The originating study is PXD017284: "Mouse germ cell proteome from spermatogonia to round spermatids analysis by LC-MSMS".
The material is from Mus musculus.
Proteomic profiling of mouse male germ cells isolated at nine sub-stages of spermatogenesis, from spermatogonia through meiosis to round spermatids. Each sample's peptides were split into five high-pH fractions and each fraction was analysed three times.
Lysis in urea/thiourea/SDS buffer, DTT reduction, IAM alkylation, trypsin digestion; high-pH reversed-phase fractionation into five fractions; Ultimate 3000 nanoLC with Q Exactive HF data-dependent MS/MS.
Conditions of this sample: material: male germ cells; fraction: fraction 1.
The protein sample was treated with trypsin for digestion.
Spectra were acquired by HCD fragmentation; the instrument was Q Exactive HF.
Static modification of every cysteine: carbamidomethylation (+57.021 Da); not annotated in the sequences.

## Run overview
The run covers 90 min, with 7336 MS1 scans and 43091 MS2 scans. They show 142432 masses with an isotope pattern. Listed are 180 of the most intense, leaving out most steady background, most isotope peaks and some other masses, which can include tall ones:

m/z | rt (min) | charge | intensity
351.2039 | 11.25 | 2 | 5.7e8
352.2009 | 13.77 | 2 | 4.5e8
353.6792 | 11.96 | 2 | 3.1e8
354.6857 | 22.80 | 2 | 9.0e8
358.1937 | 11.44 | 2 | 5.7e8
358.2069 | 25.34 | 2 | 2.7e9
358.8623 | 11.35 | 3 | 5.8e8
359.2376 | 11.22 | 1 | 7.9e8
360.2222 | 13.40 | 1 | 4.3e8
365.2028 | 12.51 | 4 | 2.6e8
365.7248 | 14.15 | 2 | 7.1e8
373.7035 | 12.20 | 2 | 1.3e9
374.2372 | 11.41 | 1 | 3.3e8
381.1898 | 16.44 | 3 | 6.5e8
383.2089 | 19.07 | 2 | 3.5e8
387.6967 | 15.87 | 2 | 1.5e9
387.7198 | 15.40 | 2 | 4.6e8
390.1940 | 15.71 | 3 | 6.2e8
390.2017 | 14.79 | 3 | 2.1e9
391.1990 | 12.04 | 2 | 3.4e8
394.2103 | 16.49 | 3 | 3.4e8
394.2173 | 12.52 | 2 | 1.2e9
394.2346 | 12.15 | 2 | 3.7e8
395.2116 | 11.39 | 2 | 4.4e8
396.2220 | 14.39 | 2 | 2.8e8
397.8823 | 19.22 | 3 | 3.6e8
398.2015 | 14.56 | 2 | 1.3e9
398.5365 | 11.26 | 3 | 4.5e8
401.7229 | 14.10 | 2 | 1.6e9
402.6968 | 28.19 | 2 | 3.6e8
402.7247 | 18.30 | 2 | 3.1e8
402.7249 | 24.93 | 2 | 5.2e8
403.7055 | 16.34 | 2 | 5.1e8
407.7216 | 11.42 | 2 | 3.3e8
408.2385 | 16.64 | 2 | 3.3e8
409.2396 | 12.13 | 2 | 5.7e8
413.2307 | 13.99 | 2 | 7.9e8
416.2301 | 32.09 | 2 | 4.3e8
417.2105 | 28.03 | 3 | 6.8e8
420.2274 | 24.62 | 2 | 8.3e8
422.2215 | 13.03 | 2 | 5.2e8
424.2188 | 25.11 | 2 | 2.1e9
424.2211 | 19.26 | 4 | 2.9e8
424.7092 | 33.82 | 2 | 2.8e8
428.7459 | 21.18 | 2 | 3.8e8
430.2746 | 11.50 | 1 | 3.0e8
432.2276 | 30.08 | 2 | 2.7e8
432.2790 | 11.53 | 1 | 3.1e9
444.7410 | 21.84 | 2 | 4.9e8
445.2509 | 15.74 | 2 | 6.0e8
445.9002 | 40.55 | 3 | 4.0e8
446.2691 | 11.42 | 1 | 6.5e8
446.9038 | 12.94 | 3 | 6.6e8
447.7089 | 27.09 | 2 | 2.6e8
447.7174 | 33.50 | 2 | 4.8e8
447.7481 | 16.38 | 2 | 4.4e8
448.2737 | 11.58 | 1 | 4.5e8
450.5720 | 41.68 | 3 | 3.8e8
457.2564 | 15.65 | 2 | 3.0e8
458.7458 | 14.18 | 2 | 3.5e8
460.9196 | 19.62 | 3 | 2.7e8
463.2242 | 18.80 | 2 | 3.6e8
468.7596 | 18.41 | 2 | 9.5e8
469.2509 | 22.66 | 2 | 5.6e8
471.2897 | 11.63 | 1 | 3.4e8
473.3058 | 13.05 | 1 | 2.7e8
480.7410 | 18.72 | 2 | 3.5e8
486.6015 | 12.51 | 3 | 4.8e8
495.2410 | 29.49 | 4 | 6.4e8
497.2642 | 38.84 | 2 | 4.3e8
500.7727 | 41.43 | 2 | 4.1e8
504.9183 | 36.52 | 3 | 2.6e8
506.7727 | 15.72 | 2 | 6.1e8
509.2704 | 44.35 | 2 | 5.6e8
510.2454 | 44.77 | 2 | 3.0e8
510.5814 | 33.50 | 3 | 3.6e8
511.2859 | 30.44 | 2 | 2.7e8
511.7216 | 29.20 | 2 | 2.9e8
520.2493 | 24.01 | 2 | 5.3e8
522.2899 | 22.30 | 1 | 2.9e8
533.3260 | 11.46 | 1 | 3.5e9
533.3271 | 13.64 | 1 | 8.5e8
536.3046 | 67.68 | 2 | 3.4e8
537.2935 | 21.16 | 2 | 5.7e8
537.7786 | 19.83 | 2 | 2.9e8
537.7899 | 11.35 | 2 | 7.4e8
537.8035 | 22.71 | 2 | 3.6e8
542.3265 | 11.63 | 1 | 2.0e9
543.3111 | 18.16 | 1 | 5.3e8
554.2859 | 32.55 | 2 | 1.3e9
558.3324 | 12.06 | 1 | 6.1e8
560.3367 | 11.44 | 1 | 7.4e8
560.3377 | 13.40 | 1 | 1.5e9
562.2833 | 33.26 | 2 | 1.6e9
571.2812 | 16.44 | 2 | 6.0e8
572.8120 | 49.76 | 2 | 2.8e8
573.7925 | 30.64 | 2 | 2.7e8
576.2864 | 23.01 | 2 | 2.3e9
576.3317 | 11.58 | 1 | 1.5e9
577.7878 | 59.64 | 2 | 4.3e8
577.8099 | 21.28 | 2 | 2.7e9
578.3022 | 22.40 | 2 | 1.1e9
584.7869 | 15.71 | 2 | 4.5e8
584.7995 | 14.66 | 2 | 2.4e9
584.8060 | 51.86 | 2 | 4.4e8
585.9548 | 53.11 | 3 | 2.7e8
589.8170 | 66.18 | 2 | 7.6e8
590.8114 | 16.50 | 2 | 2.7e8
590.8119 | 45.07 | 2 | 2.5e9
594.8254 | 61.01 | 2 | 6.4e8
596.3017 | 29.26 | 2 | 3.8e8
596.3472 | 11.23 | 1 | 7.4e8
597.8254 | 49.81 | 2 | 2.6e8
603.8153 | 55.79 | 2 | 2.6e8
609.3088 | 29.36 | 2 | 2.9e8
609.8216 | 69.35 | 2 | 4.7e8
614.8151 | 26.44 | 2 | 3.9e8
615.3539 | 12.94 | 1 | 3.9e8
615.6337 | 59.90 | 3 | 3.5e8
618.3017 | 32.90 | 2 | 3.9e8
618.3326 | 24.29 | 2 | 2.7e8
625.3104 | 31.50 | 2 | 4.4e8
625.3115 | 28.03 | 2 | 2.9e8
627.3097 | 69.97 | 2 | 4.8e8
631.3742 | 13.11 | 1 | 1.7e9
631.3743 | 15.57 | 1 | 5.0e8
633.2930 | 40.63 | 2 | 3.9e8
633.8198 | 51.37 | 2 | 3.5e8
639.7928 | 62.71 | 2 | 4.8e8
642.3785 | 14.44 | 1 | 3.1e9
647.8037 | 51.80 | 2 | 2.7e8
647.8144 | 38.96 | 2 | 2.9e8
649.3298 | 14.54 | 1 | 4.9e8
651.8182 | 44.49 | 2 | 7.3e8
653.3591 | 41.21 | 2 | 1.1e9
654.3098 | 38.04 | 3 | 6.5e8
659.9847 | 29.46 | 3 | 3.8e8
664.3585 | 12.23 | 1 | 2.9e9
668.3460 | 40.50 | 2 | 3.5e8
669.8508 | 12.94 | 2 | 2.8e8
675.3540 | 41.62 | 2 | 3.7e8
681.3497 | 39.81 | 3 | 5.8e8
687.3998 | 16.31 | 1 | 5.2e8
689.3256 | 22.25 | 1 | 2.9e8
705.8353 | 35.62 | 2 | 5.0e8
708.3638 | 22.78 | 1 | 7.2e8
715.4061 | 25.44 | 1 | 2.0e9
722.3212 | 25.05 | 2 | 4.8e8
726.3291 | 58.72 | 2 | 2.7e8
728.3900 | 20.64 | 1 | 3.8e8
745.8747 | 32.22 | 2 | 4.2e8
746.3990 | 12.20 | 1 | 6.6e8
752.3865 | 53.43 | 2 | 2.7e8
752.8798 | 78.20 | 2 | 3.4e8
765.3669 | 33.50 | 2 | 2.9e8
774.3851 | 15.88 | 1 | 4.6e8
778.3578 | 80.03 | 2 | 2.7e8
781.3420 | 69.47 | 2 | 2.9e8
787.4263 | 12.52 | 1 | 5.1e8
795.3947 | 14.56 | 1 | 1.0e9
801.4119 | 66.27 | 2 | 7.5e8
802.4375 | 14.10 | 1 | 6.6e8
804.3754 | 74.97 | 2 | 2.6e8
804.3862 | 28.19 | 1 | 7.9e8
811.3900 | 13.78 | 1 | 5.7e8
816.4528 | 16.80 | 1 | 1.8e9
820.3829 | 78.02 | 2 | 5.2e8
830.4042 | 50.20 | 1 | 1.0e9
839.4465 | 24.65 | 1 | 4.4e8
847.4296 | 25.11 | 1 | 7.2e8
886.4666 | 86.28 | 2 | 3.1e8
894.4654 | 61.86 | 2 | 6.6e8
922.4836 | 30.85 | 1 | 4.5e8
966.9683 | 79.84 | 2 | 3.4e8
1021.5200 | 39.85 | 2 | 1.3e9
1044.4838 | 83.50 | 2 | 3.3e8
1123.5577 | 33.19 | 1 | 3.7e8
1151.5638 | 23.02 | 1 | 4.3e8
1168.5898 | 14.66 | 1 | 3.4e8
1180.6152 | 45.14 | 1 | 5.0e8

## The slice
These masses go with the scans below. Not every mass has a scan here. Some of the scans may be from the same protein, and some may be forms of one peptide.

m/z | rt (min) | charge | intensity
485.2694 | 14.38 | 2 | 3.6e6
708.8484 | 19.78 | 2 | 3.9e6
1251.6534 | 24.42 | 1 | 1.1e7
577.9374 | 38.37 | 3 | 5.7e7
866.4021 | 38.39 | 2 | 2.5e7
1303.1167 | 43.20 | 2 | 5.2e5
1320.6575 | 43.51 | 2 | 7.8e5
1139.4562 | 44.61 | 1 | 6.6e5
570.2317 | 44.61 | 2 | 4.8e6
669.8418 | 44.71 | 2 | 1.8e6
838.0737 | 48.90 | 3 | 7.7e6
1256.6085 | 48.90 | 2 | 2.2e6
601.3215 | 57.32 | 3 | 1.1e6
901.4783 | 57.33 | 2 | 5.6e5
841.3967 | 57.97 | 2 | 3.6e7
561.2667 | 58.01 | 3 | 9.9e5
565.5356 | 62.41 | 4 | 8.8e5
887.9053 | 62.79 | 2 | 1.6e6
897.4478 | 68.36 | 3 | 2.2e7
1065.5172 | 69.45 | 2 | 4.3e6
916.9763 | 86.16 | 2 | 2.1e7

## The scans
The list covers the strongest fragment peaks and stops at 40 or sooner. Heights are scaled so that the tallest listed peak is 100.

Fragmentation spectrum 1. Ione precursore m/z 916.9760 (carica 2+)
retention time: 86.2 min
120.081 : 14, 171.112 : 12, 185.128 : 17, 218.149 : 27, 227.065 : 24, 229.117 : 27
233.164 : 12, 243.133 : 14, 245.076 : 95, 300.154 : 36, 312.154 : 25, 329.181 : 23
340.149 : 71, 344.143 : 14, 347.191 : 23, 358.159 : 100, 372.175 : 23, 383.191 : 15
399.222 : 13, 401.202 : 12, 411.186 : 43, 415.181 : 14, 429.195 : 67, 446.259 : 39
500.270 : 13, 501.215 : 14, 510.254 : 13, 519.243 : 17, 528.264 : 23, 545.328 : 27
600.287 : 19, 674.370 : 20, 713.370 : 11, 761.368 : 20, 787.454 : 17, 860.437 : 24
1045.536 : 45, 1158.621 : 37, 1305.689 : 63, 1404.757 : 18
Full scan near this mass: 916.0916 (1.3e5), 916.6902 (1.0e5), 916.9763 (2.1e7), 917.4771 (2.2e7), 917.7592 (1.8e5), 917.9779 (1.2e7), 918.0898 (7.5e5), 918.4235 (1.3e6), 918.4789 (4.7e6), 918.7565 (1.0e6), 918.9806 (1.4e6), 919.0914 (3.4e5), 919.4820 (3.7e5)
Interpreted peaks:
218.149: y2 +AK
347.191: y3 +E
446.259: y4 +V
545.328: y5 +V
674.370: y6 +E
787.454: y7 +L
1045.536: y9 +EE
1158.621: y10 +I
1305.689: y11 +F
1404.757: y12 +V
245.076: b2 +ED
358.159: b3 +L
429.195: b4 +A
528.264: b5 +V
329.181: y3-H2O
227.065: b2-H2O
340.149: b3-H2O
411.186: b4-H2O
510.254: b5-H2O
401.202: a4
500.270: a5
171.112: int. AV
185.128: int. LA
229.117: int. DL
243.133: int. IE
300.154: int. DLA
372.175: int. IEE
399.222: int. DLAV
501.215: int. EELE
519.243: int. FIEE
120.081: F immonium
Hits:
- EDLAVFIEELEVVEAK 0.99
From: DNA topoisomerase 2-alpha (Top2a, Q01320)

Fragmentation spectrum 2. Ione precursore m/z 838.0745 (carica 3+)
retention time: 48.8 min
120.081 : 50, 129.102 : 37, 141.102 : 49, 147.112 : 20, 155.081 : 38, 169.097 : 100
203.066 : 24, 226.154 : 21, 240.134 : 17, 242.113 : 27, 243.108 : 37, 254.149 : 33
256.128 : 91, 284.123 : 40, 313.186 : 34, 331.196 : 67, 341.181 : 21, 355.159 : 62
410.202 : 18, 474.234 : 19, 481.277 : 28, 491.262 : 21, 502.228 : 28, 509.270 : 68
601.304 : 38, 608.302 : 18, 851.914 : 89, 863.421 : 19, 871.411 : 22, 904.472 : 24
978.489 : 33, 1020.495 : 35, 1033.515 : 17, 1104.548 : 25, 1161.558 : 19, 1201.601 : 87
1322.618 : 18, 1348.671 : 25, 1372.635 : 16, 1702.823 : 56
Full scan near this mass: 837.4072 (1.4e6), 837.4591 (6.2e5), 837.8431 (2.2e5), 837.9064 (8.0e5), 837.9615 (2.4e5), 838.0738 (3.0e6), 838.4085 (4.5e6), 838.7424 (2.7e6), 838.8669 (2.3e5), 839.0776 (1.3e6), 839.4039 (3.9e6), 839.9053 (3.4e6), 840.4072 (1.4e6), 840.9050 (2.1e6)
Interpreted peaks:
147.112: y1 +K
331.196: y3 +PS
904.472: y8
1033.515: y9 +E
1104.548: y10 +A
1201.601: y11 +P
601.304: y11²⁺
1348.671: y12 +F
1702.823: y16
851.914: y16²⁺
203.066: b2 +DS
978.489: b11
129.102: y1-H2O
313.186: y3-H2O
284.123: b3-H2O
141.102: int. PA-CO
155.081: int. PG
169.097: int. PA
226.154: int. KP
240.134: int. PAA
242.113: int. SPG
254.149: int. PGV
256.128: int. PAS
341.181: int. SPGV
355.159: int. PAAD
410.202: int. PASPG
502.228: int. PAADF
509.270: int. PASPGV
120.081: F immonium
Hits:
- DSVPASPGVPAADFPAETEQSKPSK 0.90
From: DNA topoisomerase 2-alpha (Top2a, Q01320)

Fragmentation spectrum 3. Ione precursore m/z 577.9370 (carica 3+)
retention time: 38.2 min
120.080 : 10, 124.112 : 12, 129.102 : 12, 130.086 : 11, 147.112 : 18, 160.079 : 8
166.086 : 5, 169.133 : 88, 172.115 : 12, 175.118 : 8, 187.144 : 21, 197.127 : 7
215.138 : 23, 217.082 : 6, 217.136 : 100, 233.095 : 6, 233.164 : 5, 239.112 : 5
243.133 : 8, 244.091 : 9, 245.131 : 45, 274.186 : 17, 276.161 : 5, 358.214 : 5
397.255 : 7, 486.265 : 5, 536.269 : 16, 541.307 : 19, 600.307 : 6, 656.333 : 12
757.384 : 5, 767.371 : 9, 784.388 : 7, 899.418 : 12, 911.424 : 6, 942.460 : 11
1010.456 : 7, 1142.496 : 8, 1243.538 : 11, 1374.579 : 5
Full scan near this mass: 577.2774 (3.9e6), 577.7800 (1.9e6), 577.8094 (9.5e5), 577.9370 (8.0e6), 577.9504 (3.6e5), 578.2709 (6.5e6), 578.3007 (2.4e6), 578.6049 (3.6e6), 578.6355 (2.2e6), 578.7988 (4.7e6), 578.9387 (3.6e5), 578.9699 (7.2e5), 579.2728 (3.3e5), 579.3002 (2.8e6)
Interpreted peaks:
147.112: y1 +K
397.255: y3 +HI
541.307: y5 +GS
656.333: y6 +D
784.388: y7 +Q
899.418: y8 +D
1142.496: y10 +DQ
1243.538: y11 +T
1374.579: y12 +M
245.131: b2 +IM
358.214: b3 +I
129.102: y1-H2O
130.086: y1-NH3
767.371: y7-NH3
1010.456: y9-NH3
217.136: a2
217.082: int. TD
233.095: int. MT
244.091: int. DQ
Hits:
- IMIMTDQDQDGSHIK 0.99
From: DNA topoisomerase 2-alpha (Top2a, Q01320) (or a close relative)

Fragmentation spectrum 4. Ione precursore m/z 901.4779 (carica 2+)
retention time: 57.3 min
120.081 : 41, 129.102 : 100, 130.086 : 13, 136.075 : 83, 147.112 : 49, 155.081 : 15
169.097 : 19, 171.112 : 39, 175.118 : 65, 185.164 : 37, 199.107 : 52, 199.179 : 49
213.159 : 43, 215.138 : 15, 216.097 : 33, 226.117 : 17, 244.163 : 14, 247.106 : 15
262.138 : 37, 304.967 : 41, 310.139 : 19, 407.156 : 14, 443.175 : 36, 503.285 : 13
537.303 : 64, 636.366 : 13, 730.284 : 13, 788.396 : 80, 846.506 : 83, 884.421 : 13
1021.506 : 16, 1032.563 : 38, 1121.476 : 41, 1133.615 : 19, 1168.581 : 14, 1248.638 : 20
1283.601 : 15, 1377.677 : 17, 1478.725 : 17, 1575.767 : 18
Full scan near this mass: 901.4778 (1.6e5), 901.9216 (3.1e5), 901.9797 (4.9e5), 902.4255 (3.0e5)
Interpreted peaks:
147.112: y1 +K
262.138: y2 +D
537.303: y4 +FK
636.366: y5 +V
846.506: y7 +PL
1032.563: y9 +GE
1133.615: y10 +T
1248.638: y11 +D
1377.677: y12 +E
1478.725: y13 +T
1575.767: y14 +P
788.396: y14²⁺
129.102: y1-H2O
130.086: y1-NH3
199.179: a2
171.112: int. PT-CO
185.164: int. LV-CO
199.107: int. PT
213.159: int. LV
443.175: int. PTED
120.081: F immonium
Hits:
- LLPTEDTGEPLVFKDK 0.99
From: Nucleolar pre-ribosomal-associated protein 1 (Urb1, Q571H0)

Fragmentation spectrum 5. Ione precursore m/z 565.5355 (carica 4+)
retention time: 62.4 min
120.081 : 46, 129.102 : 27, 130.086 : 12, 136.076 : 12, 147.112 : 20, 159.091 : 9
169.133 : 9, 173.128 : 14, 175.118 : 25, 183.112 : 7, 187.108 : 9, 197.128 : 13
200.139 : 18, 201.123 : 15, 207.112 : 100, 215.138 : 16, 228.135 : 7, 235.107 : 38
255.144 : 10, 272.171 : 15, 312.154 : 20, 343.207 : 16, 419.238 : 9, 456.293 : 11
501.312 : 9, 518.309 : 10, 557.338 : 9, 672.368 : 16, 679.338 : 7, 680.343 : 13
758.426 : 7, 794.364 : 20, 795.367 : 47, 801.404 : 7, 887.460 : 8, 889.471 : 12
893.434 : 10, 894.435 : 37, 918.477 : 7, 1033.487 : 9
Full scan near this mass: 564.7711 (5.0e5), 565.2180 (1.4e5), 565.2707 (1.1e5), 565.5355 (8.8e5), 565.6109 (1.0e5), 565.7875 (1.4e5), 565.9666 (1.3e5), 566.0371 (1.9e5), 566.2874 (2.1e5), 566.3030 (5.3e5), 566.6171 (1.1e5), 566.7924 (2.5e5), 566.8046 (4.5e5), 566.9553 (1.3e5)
Interpreted peaks:
175.118: y1 +R
272.171: y2 +P
343.207: y3 +A
456.293: y4 +I
557.338: y5 +T
672.368: y6 +D
801.404: y7 +E
200.139: b2 +KA
1033.487: b9
255.144: y2-NH3
183.112: b2-NH3
312.154: int. PVD
120.081: F immonium
Hits:
- KAKGEEQDFPVDLEDTIAPR via the M+1 peak 0.90
From: DNA topoisomerase 2-alpha (Top2a, Q01320)

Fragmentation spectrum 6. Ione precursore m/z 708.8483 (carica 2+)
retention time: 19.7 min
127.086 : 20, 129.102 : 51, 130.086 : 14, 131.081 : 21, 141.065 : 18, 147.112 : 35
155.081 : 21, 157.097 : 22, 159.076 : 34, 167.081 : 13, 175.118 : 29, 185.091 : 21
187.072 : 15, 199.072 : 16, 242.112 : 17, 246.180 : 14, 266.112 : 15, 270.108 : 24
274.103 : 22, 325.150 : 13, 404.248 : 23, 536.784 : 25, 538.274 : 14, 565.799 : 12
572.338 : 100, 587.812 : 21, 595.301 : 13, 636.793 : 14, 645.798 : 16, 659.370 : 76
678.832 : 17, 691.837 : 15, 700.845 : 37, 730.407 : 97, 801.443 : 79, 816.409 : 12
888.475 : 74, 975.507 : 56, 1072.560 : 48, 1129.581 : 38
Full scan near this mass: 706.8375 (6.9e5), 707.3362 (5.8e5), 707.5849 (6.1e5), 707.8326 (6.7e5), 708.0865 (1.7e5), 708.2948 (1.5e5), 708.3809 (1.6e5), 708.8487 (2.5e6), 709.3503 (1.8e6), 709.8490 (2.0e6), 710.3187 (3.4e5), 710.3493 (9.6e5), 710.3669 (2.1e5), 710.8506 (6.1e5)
Interpreted peaks:
147.112: y1 +K
246.180: y2 +V
404.248: y4 +GT
572.338: y6 +PA
659.370: y7 +S
730.407: y8 +A
801.443: y9 +A
888.475: y10 +S
975.507: y11 +S
1072.560: y12 +P
536.784: y12²⁺
1129.581: y13 +G
159.076: b2 +AS
129.102: y1-H2O
130.086: y1-NH3
141.065: b2-H2O
270.108: b3-H2O
131.081: a2
127.086: int. GP-CO
155.081: int. GP
157.097: int. PS-CO
167.081: int. PS-H2O
185.091: int. PS
187.072: int. EG
242.112: int. GPS
274.103: int. SEG
Hits:
- ASEGPSSAASPAGTVK 0.99
From: Nucleolar pre-ribosomal-associated protein 1 (Urb1, Q571H0)

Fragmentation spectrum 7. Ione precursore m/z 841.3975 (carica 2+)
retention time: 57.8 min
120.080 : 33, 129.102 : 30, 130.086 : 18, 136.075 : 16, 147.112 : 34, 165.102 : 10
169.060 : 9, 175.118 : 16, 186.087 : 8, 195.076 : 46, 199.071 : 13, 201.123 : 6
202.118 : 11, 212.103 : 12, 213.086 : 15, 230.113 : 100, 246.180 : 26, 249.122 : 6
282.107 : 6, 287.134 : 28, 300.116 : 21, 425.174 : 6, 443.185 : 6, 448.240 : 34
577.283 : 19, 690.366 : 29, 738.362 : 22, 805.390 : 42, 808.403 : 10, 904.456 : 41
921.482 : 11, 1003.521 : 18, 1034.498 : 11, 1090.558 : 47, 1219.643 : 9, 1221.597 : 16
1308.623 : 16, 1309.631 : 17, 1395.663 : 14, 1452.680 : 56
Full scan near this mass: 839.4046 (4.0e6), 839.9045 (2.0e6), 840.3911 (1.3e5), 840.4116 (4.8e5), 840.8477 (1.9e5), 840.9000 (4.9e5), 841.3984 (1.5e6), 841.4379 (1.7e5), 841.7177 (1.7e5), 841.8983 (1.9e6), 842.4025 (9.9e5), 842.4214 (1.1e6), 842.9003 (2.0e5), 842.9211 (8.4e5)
Interpreted peaks:
147.112: y1 +K
246.180: y2 +V
448.240: y4 +SD
577.283: y5 +E
690.366: y6 +L
805.390: y7 +D
904.456: y8 +V
1003.521: y9 +V
1090.558: y10 +S
1221.597: y11 +M
1308.623: y12 +S
1395.663: y13 +S
1452.680: y14 +G
230.113: b2 +TQ
287.134: b3 +G
129.102: y1-H2O
130.086: y1-NH3
212.103: b2-H2O
213.086: b2-NH3
443.185: b5-H2O
202.118: a2
186.087: int. QG
1309.631: y12 M+1
Hits:
- TQGSSMSVVDLESDVK 0.99
From: DNA topoisomerase 2-alpha (Top2a, Q01320)

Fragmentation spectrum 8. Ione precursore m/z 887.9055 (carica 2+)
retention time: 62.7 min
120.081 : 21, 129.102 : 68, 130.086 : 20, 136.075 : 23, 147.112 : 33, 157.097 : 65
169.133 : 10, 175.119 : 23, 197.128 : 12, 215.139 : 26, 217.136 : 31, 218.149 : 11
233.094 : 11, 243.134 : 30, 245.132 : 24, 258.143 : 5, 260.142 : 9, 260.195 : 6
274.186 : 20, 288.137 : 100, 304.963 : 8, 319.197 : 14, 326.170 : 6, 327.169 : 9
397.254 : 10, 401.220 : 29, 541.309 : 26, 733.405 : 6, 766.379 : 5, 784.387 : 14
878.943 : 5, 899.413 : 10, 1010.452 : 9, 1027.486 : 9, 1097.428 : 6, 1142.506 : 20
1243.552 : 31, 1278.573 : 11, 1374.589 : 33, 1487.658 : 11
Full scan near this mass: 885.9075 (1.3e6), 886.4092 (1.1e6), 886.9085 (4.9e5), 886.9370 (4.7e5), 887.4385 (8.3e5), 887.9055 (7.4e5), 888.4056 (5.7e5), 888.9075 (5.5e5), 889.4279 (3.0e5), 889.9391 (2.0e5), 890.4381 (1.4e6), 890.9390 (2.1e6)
Compared with scan 3, this peptide measures about 43.01 Da heavier. Recurring here: scan 3's y1, y3, y5, y7, y8, y10, y11 and y12. Moved by the same mass: that scan's b2 to 288.137, b3 to 401.220.
Interpreted peaks:
147.112: y1 +K
260.195: y2 +I
397.254: y3 +H
541.309: y5 +GS
784.387: y7 +QD
899.413: y8 +D
1027.486: y9 +Q
1142.506: y10 +D
1243.552: y11 +T
1374.589: y12 +M
1487.658: y13 +I
157.097: b1 +[Carbamyl]-I
288.137: b2 +M
401.220: b3 +I
130.086: y1-NH3
766.379: y7-H2O
1010.452: y9-NH3
129.102: a1
260.142: a2
217.136: int. MI-CO
233.094: int. MT
245.132: int. MI
Hits:
- [Carbamyl]-IMIMTDQDQDGSHIK 0.90
From: DNA topoisomerase 2-alpha (Top2a, Q01320) (or a close relative)

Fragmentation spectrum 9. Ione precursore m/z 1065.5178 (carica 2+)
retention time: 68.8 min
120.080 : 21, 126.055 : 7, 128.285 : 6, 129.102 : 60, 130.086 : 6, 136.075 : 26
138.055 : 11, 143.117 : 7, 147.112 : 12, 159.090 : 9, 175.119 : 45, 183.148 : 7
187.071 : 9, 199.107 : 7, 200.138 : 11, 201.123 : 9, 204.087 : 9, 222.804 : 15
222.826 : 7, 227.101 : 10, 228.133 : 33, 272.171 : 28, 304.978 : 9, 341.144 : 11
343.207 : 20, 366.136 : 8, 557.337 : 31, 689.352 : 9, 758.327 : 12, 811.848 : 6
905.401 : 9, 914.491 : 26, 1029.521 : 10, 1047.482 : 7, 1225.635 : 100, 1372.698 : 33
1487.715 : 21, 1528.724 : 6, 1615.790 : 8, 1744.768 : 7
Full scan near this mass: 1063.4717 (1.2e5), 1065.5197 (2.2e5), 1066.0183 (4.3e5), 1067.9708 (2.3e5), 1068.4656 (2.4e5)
Interpreted peaks:
175.119: y1 +R
272.171: y2 +P
343.207: y3 +A
557.337: y5 +TI
914.491: y8 +LED
1029.521: y9 +D
1225.635: y11 +PV
1372.698: y12 +F
1615.790: y14 +QD
200.138: b2 +AK
758.327: b7
905.401: b8 +F
187.071: int. GE
120.080: F immonium
Hits:
- AKGEEQDFPVDLEDTIAPR 0.98
From: DNA topoisomerase 2-alpha (Top2a, Q01320)

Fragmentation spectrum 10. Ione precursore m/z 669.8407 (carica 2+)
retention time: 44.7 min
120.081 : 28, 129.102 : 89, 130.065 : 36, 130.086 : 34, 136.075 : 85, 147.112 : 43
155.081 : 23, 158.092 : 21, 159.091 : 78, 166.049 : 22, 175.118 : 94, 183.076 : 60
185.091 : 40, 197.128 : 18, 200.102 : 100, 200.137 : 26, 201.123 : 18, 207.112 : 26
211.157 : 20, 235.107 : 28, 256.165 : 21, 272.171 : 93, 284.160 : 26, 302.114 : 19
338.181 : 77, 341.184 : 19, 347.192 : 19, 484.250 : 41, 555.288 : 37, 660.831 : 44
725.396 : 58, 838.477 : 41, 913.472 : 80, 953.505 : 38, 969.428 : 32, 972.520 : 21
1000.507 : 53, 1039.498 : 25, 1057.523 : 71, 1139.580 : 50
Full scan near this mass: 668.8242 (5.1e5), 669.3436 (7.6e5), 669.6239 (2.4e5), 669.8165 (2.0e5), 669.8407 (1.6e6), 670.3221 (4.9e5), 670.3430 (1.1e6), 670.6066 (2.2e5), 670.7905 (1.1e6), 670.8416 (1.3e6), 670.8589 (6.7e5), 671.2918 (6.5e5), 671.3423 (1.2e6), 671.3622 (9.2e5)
Interpreted peaks:
147.112: y1 +K
347.192: y3 +AE
484.250: y4 +H
555.288: y5 +A
725.396: y7 +GI
838.477: y8 +I
953.505: y9 +D
1139.580: y10 +W
200.102: b2 +AQ
129.102: y1-H2O
130.086: y1-NH3
183.076: b2-NH3
660.831: parent-H2O²⁺
159.091: W immonium
Hits:
- AQWDIGIAHAEK 0.99
From: Histone-lysine N-methyltransferase NSD3 (Nsd3, Q6P2L6)

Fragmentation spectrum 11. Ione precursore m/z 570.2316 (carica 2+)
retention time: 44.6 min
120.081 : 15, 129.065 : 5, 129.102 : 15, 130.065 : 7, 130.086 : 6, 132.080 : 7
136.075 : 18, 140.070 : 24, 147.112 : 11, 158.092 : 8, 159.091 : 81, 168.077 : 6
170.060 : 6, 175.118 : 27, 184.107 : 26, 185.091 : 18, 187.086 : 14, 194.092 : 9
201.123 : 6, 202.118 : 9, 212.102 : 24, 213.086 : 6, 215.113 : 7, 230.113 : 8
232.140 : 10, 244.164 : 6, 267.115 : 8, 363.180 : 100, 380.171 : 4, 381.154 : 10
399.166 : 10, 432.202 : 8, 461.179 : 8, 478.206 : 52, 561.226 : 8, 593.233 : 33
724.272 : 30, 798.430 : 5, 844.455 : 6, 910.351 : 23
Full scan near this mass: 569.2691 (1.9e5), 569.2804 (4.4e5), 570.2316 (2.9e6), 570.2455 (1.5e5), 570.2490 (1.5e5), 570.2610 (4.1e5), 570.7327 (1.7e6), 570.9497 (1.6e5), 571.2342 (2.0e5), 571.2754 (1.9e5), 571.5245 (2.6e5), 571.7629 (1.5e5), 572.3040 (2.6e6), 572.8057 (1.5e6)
Interpreted peaks:
175.118: y1 +R
232.140: y2 +G
363.180: y3 +M
478.206: y4 +N[Deamidated]
593.233: y5 +D
724.272: y6 +M
910.351: y7 +W
230.113: b2 +QT
158.092: y1-NH3
215.113: y2-NH3
461.179: y4-NH3
212.102: b2-H2O
213.086: b2-NH3
399.166: b3-NH3
202.118: a2
561.226: parent-H2O²⁺
159.091: W immonium
Hits:
- QTWMDN[Deamidated]MGR 0.99
From: DNA topoisomerase 2-alpha (Top2a, Q01320)

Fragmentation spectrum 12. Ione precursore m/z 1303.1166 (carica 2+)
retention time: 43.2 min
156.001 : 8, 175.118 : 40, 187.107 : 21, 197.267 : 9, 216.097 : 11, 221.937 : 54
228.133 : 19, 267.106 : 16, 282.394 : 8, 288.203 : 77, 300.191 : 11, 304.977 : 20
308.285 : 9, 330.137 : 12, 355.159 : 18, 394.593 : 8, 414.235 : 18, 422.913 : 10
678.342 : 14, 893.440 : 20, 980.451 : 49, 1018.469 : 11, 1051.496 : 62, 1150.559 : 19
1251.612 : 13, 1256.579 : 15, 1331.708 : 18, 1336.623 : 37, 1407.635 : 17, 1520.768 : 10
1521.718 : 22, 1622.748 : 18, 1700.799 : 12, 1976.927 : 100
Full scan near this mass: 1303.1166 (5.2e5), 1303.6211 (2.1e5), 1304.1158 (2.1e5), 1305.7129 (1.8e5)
Interpreted peaks:
175.118: y1 +R
288.203: y2 +L
678.342: y6
893.440: y8 +SQ
980.451: y9 +S
1051.496: y10 +A
1150.559: y11 +V
1336.623: y13 +GE
1521.718: y15 +NA
1622.748: y16 +T
1976.927: y19 +PEQ
187.107: b2 +SV
300.191: b3 +L
414.235: b4 +N
1251.612: b12-H2O
216.097: int. SQ
228.133: int. LN
355.159: int. QPE
Hits:
- SVLNSQPEQTNAGEVASSQSSTDLR 0.99
From: Histone-lysine N-methyltransferase NSD3 (Nsd3, Q6P2L6)

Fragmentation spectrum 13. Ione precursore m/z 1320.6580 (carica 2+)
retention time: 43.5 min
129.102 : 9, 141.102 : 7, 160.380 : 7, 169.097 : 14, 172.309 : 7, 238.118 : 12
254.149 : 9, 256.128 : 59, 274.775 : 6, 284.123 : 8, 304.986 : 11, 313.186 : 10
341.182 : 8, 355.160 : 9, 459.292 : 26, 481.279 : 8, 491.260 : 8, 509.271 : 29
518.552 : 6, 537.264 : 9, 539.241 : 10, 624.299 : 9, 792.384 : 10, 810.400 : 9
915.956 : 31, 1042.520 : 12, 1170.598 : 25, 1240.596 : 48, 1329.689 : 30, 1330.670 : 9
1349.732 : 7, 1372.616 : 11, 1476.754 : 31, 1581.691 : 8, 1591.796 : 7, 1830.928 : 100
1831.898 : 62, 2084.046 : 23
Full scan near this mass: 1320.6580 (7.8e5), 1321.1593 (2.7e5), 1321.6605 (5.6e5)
Relative to scan 2, this peptide measures about 128.10 Da heavier. Moved by the same mass, divided by the ion's charge: that scan's y3 to 459.292 (y4 here), y11 to 1329.689 (y12 here), y12 to 1476.754 (y13 here), y16 to 1830.928 (y17 here), y16²⁺ to 915.956 (y17²⁺ here).
Interpreted peaks:
459.292: y4
1329.689: y12
1476.754: y13 +F
1591.796: y14 +D
1830.928: y17 +PAA
915.956: y17²⁺
2084.046: y20 +PGV
1042.520: y20²⁺
810.400: b9
129.102: y1-H2O
284.123: b3-H2O
539.241: b6-H2O
792.384: b9-H2O
141.102: int. PA-CO
169.097: int. PA
238.118: int. PAS-H2O
254.149: int. PGV
256.128: int. PAS
313.186: int. SKP
355.160: int. PAAD
Hits:
- DSVPASPGVPAADFPAETEQSKPSKK 0.60
From: DNA topoisomerase 2-alpha (Top2a, Q01320), if the peptide is right

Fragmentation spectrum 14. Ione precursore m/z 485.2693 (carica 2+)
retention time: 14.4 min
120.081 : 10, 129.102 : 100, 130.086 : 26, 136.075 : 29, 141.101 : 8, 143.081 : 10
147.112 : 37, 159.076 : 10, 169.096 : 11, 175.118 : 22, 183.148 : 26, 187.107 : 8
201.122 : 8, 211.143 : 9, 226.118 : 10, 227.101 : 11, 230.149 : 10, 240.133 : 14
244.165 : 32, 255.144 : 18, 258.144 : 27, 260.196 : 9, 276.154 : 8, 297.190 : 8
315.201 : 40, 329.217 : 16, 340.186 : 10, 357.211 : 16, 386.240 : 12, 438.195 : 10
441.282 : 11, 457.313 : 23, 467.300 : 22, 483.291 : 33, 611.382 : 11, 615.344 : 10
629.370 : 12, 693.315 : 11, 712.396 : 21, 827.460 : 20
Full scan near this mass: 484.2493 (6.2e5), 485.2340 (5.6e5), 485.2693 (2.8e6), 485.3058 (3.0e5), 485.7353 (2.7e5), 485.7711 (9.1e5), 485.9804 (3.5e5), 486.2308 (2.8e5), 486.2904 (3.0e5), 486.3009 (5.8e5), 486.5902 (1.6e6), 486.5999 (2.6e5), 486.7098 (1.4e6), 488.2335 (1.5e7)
Interpreted peaks:
147.112: y1 +K
315.201: y3 +PA
386.240: y4 +A
483.291: y5 +P
611.382: y6 +K
827.460: y8 +SE
143.081: b1 +[Carbamyl]-V
129.102: y1-H2O
130.086: y1-NH3
201.122: y2-NH3
297.190: y3-H2O
240.133: int. APA
Hits:
- [Carbamyl]-VSEKPAPAK 0.90
From: DNA topoisomerase 2-alpha (Top2a, Q01320)

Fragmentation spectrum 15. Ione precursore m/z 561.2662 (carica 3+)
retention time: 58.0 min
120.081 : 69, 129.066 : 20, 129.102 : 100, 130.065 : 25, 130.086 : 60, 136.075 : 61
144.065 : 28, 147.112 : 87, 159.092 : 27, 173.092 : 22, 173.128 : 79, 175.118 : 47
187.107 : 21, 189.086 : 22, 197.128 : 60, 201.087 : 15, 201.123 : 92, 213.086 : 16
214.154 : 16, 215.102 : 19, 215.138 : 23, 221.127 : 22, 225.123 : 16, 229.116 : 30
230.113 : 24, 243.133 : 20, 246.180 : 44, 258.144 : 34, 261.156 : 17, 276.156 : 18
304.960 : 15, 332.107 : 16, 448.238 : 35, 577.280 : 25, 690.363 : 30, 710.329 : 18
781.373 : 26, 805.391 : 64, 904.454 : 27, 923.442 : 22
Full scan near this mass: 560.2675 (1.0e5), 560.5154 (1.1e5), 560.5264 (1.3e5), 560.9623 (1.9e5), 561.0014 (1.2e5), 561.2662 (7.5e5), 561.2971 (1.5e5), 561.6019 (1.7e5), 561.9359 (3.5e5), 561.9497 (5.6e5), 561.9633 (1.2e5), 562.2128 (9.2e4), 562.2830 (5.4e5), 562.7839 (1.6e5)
Same neutral mass as scan 7, in a different charge state and at about the same time. The peaks in common include scan 7's b2, y1, y2, y4, y5, y6, y7 and y8.
Interpreted peaks:
147.112: y1 +K
246.180: y2 +V
448.238: y4 +SD
577.280: y5 +E
690.363: y6 +L
805.391: y7 +D
904.454: y8 +V
230.113: b2 +TQ
129.102: y1-H2O
130.086: y1-NH3
213.086: b2-NH3
332.107: int. ESD
Hits:
- TQGSSMSVVDLESDVK 0.99
From: DNA topoisomerase 2-alpha (Top2a, Q01320)

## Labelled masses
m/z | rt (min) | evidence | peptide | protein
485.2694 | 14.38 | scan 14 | [Carbamyl]-VSEKPAPAK | Top2a
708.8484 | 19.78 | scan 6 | ASEGPSSAASPAGTVK | Urb1
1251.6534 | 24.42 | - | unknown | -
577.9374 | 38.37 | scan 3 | IMIMTDQDQDGSHIK | Top2a (or a close relative)
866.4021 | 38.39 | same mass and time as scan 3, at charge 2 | IMIMTDQDQDGSHIK | Top2a (or a close relative)
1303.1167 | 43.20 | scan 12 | SVLNSQPEQTNAGEVASSQSSTDLR | Nsd3
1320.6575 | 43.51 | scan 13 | DSVPASPGVPAADFPAETEQSKPSKK (uncertain) | Top2a, if the peptide is right
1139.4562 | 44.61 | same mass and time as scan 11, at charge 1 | QTWMDN[Deamidated]MGR | Top2a
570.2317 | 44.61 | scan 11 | QTWMDN[Deamidated]MGR | Top2a
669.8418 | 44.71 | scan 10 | AQWDIGIAHAEK | Nsd3
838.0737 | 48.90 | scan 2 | DSVPASPGVPAADFPAETEQSKPSK | Top2a
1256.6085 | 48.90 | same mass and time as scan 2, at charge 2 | DSVPASPGVPAADFPAETEQSKPSK | Top2a
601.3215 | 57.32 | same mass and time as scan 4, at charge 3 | LLPTEDTGEPLVFKDK | Urb1
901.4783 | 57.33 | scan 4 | LLPTEDTGEPLVFKDK | Urb1
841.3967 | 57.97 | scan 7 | TQGSSMSVVDLESDVK | Top2a
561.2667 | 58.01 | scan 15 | TQGSSMSVVDLESDVK | Top2a
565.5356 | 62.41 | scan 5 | KAKGEEQDFPVDLEDTIAPR via the M+1 peak | Top2a
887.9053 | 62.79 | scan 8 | [Carbamyl]-IMIMTDQDQDGSHIK | Top2a (or a close relative)
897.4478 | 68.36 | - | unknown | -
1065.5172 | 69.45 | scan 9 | AKGEEQDFPVDLEDTIAPR | Top2a
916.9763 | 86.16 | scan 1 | EDLAVFIEELEVVEAK | Top2a

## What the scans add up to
- Scans 1, 2, 3, 5, 7, 8, 9, 11, 14 and 15: 8 peptides of DNA topoisomerase 2-alpha (Top2a, Q01320). These scans cover residues 191-199, 535-549, 1166-1181, 1367-1407, 1447-1455 and 1486-1505 of its 1528 residues. 1 of the peptides could also come from a close relative. Scan 13 may belong here too.
- Scans 4 and 6: 2 peptides of Nucleolar pre-ribosomal-associated protein 1 (Urb1, Q571H0). These scans cover residues 8-23 and 1612-1627 of its 2274 residues.
- Scans 10 and 12: 2 peptides of Histone-lysine N-methyltransferase NSD3 (Nsd3, Q6P2L6). These scans cover residues 366-377 and 424-448 of its 1439 residues.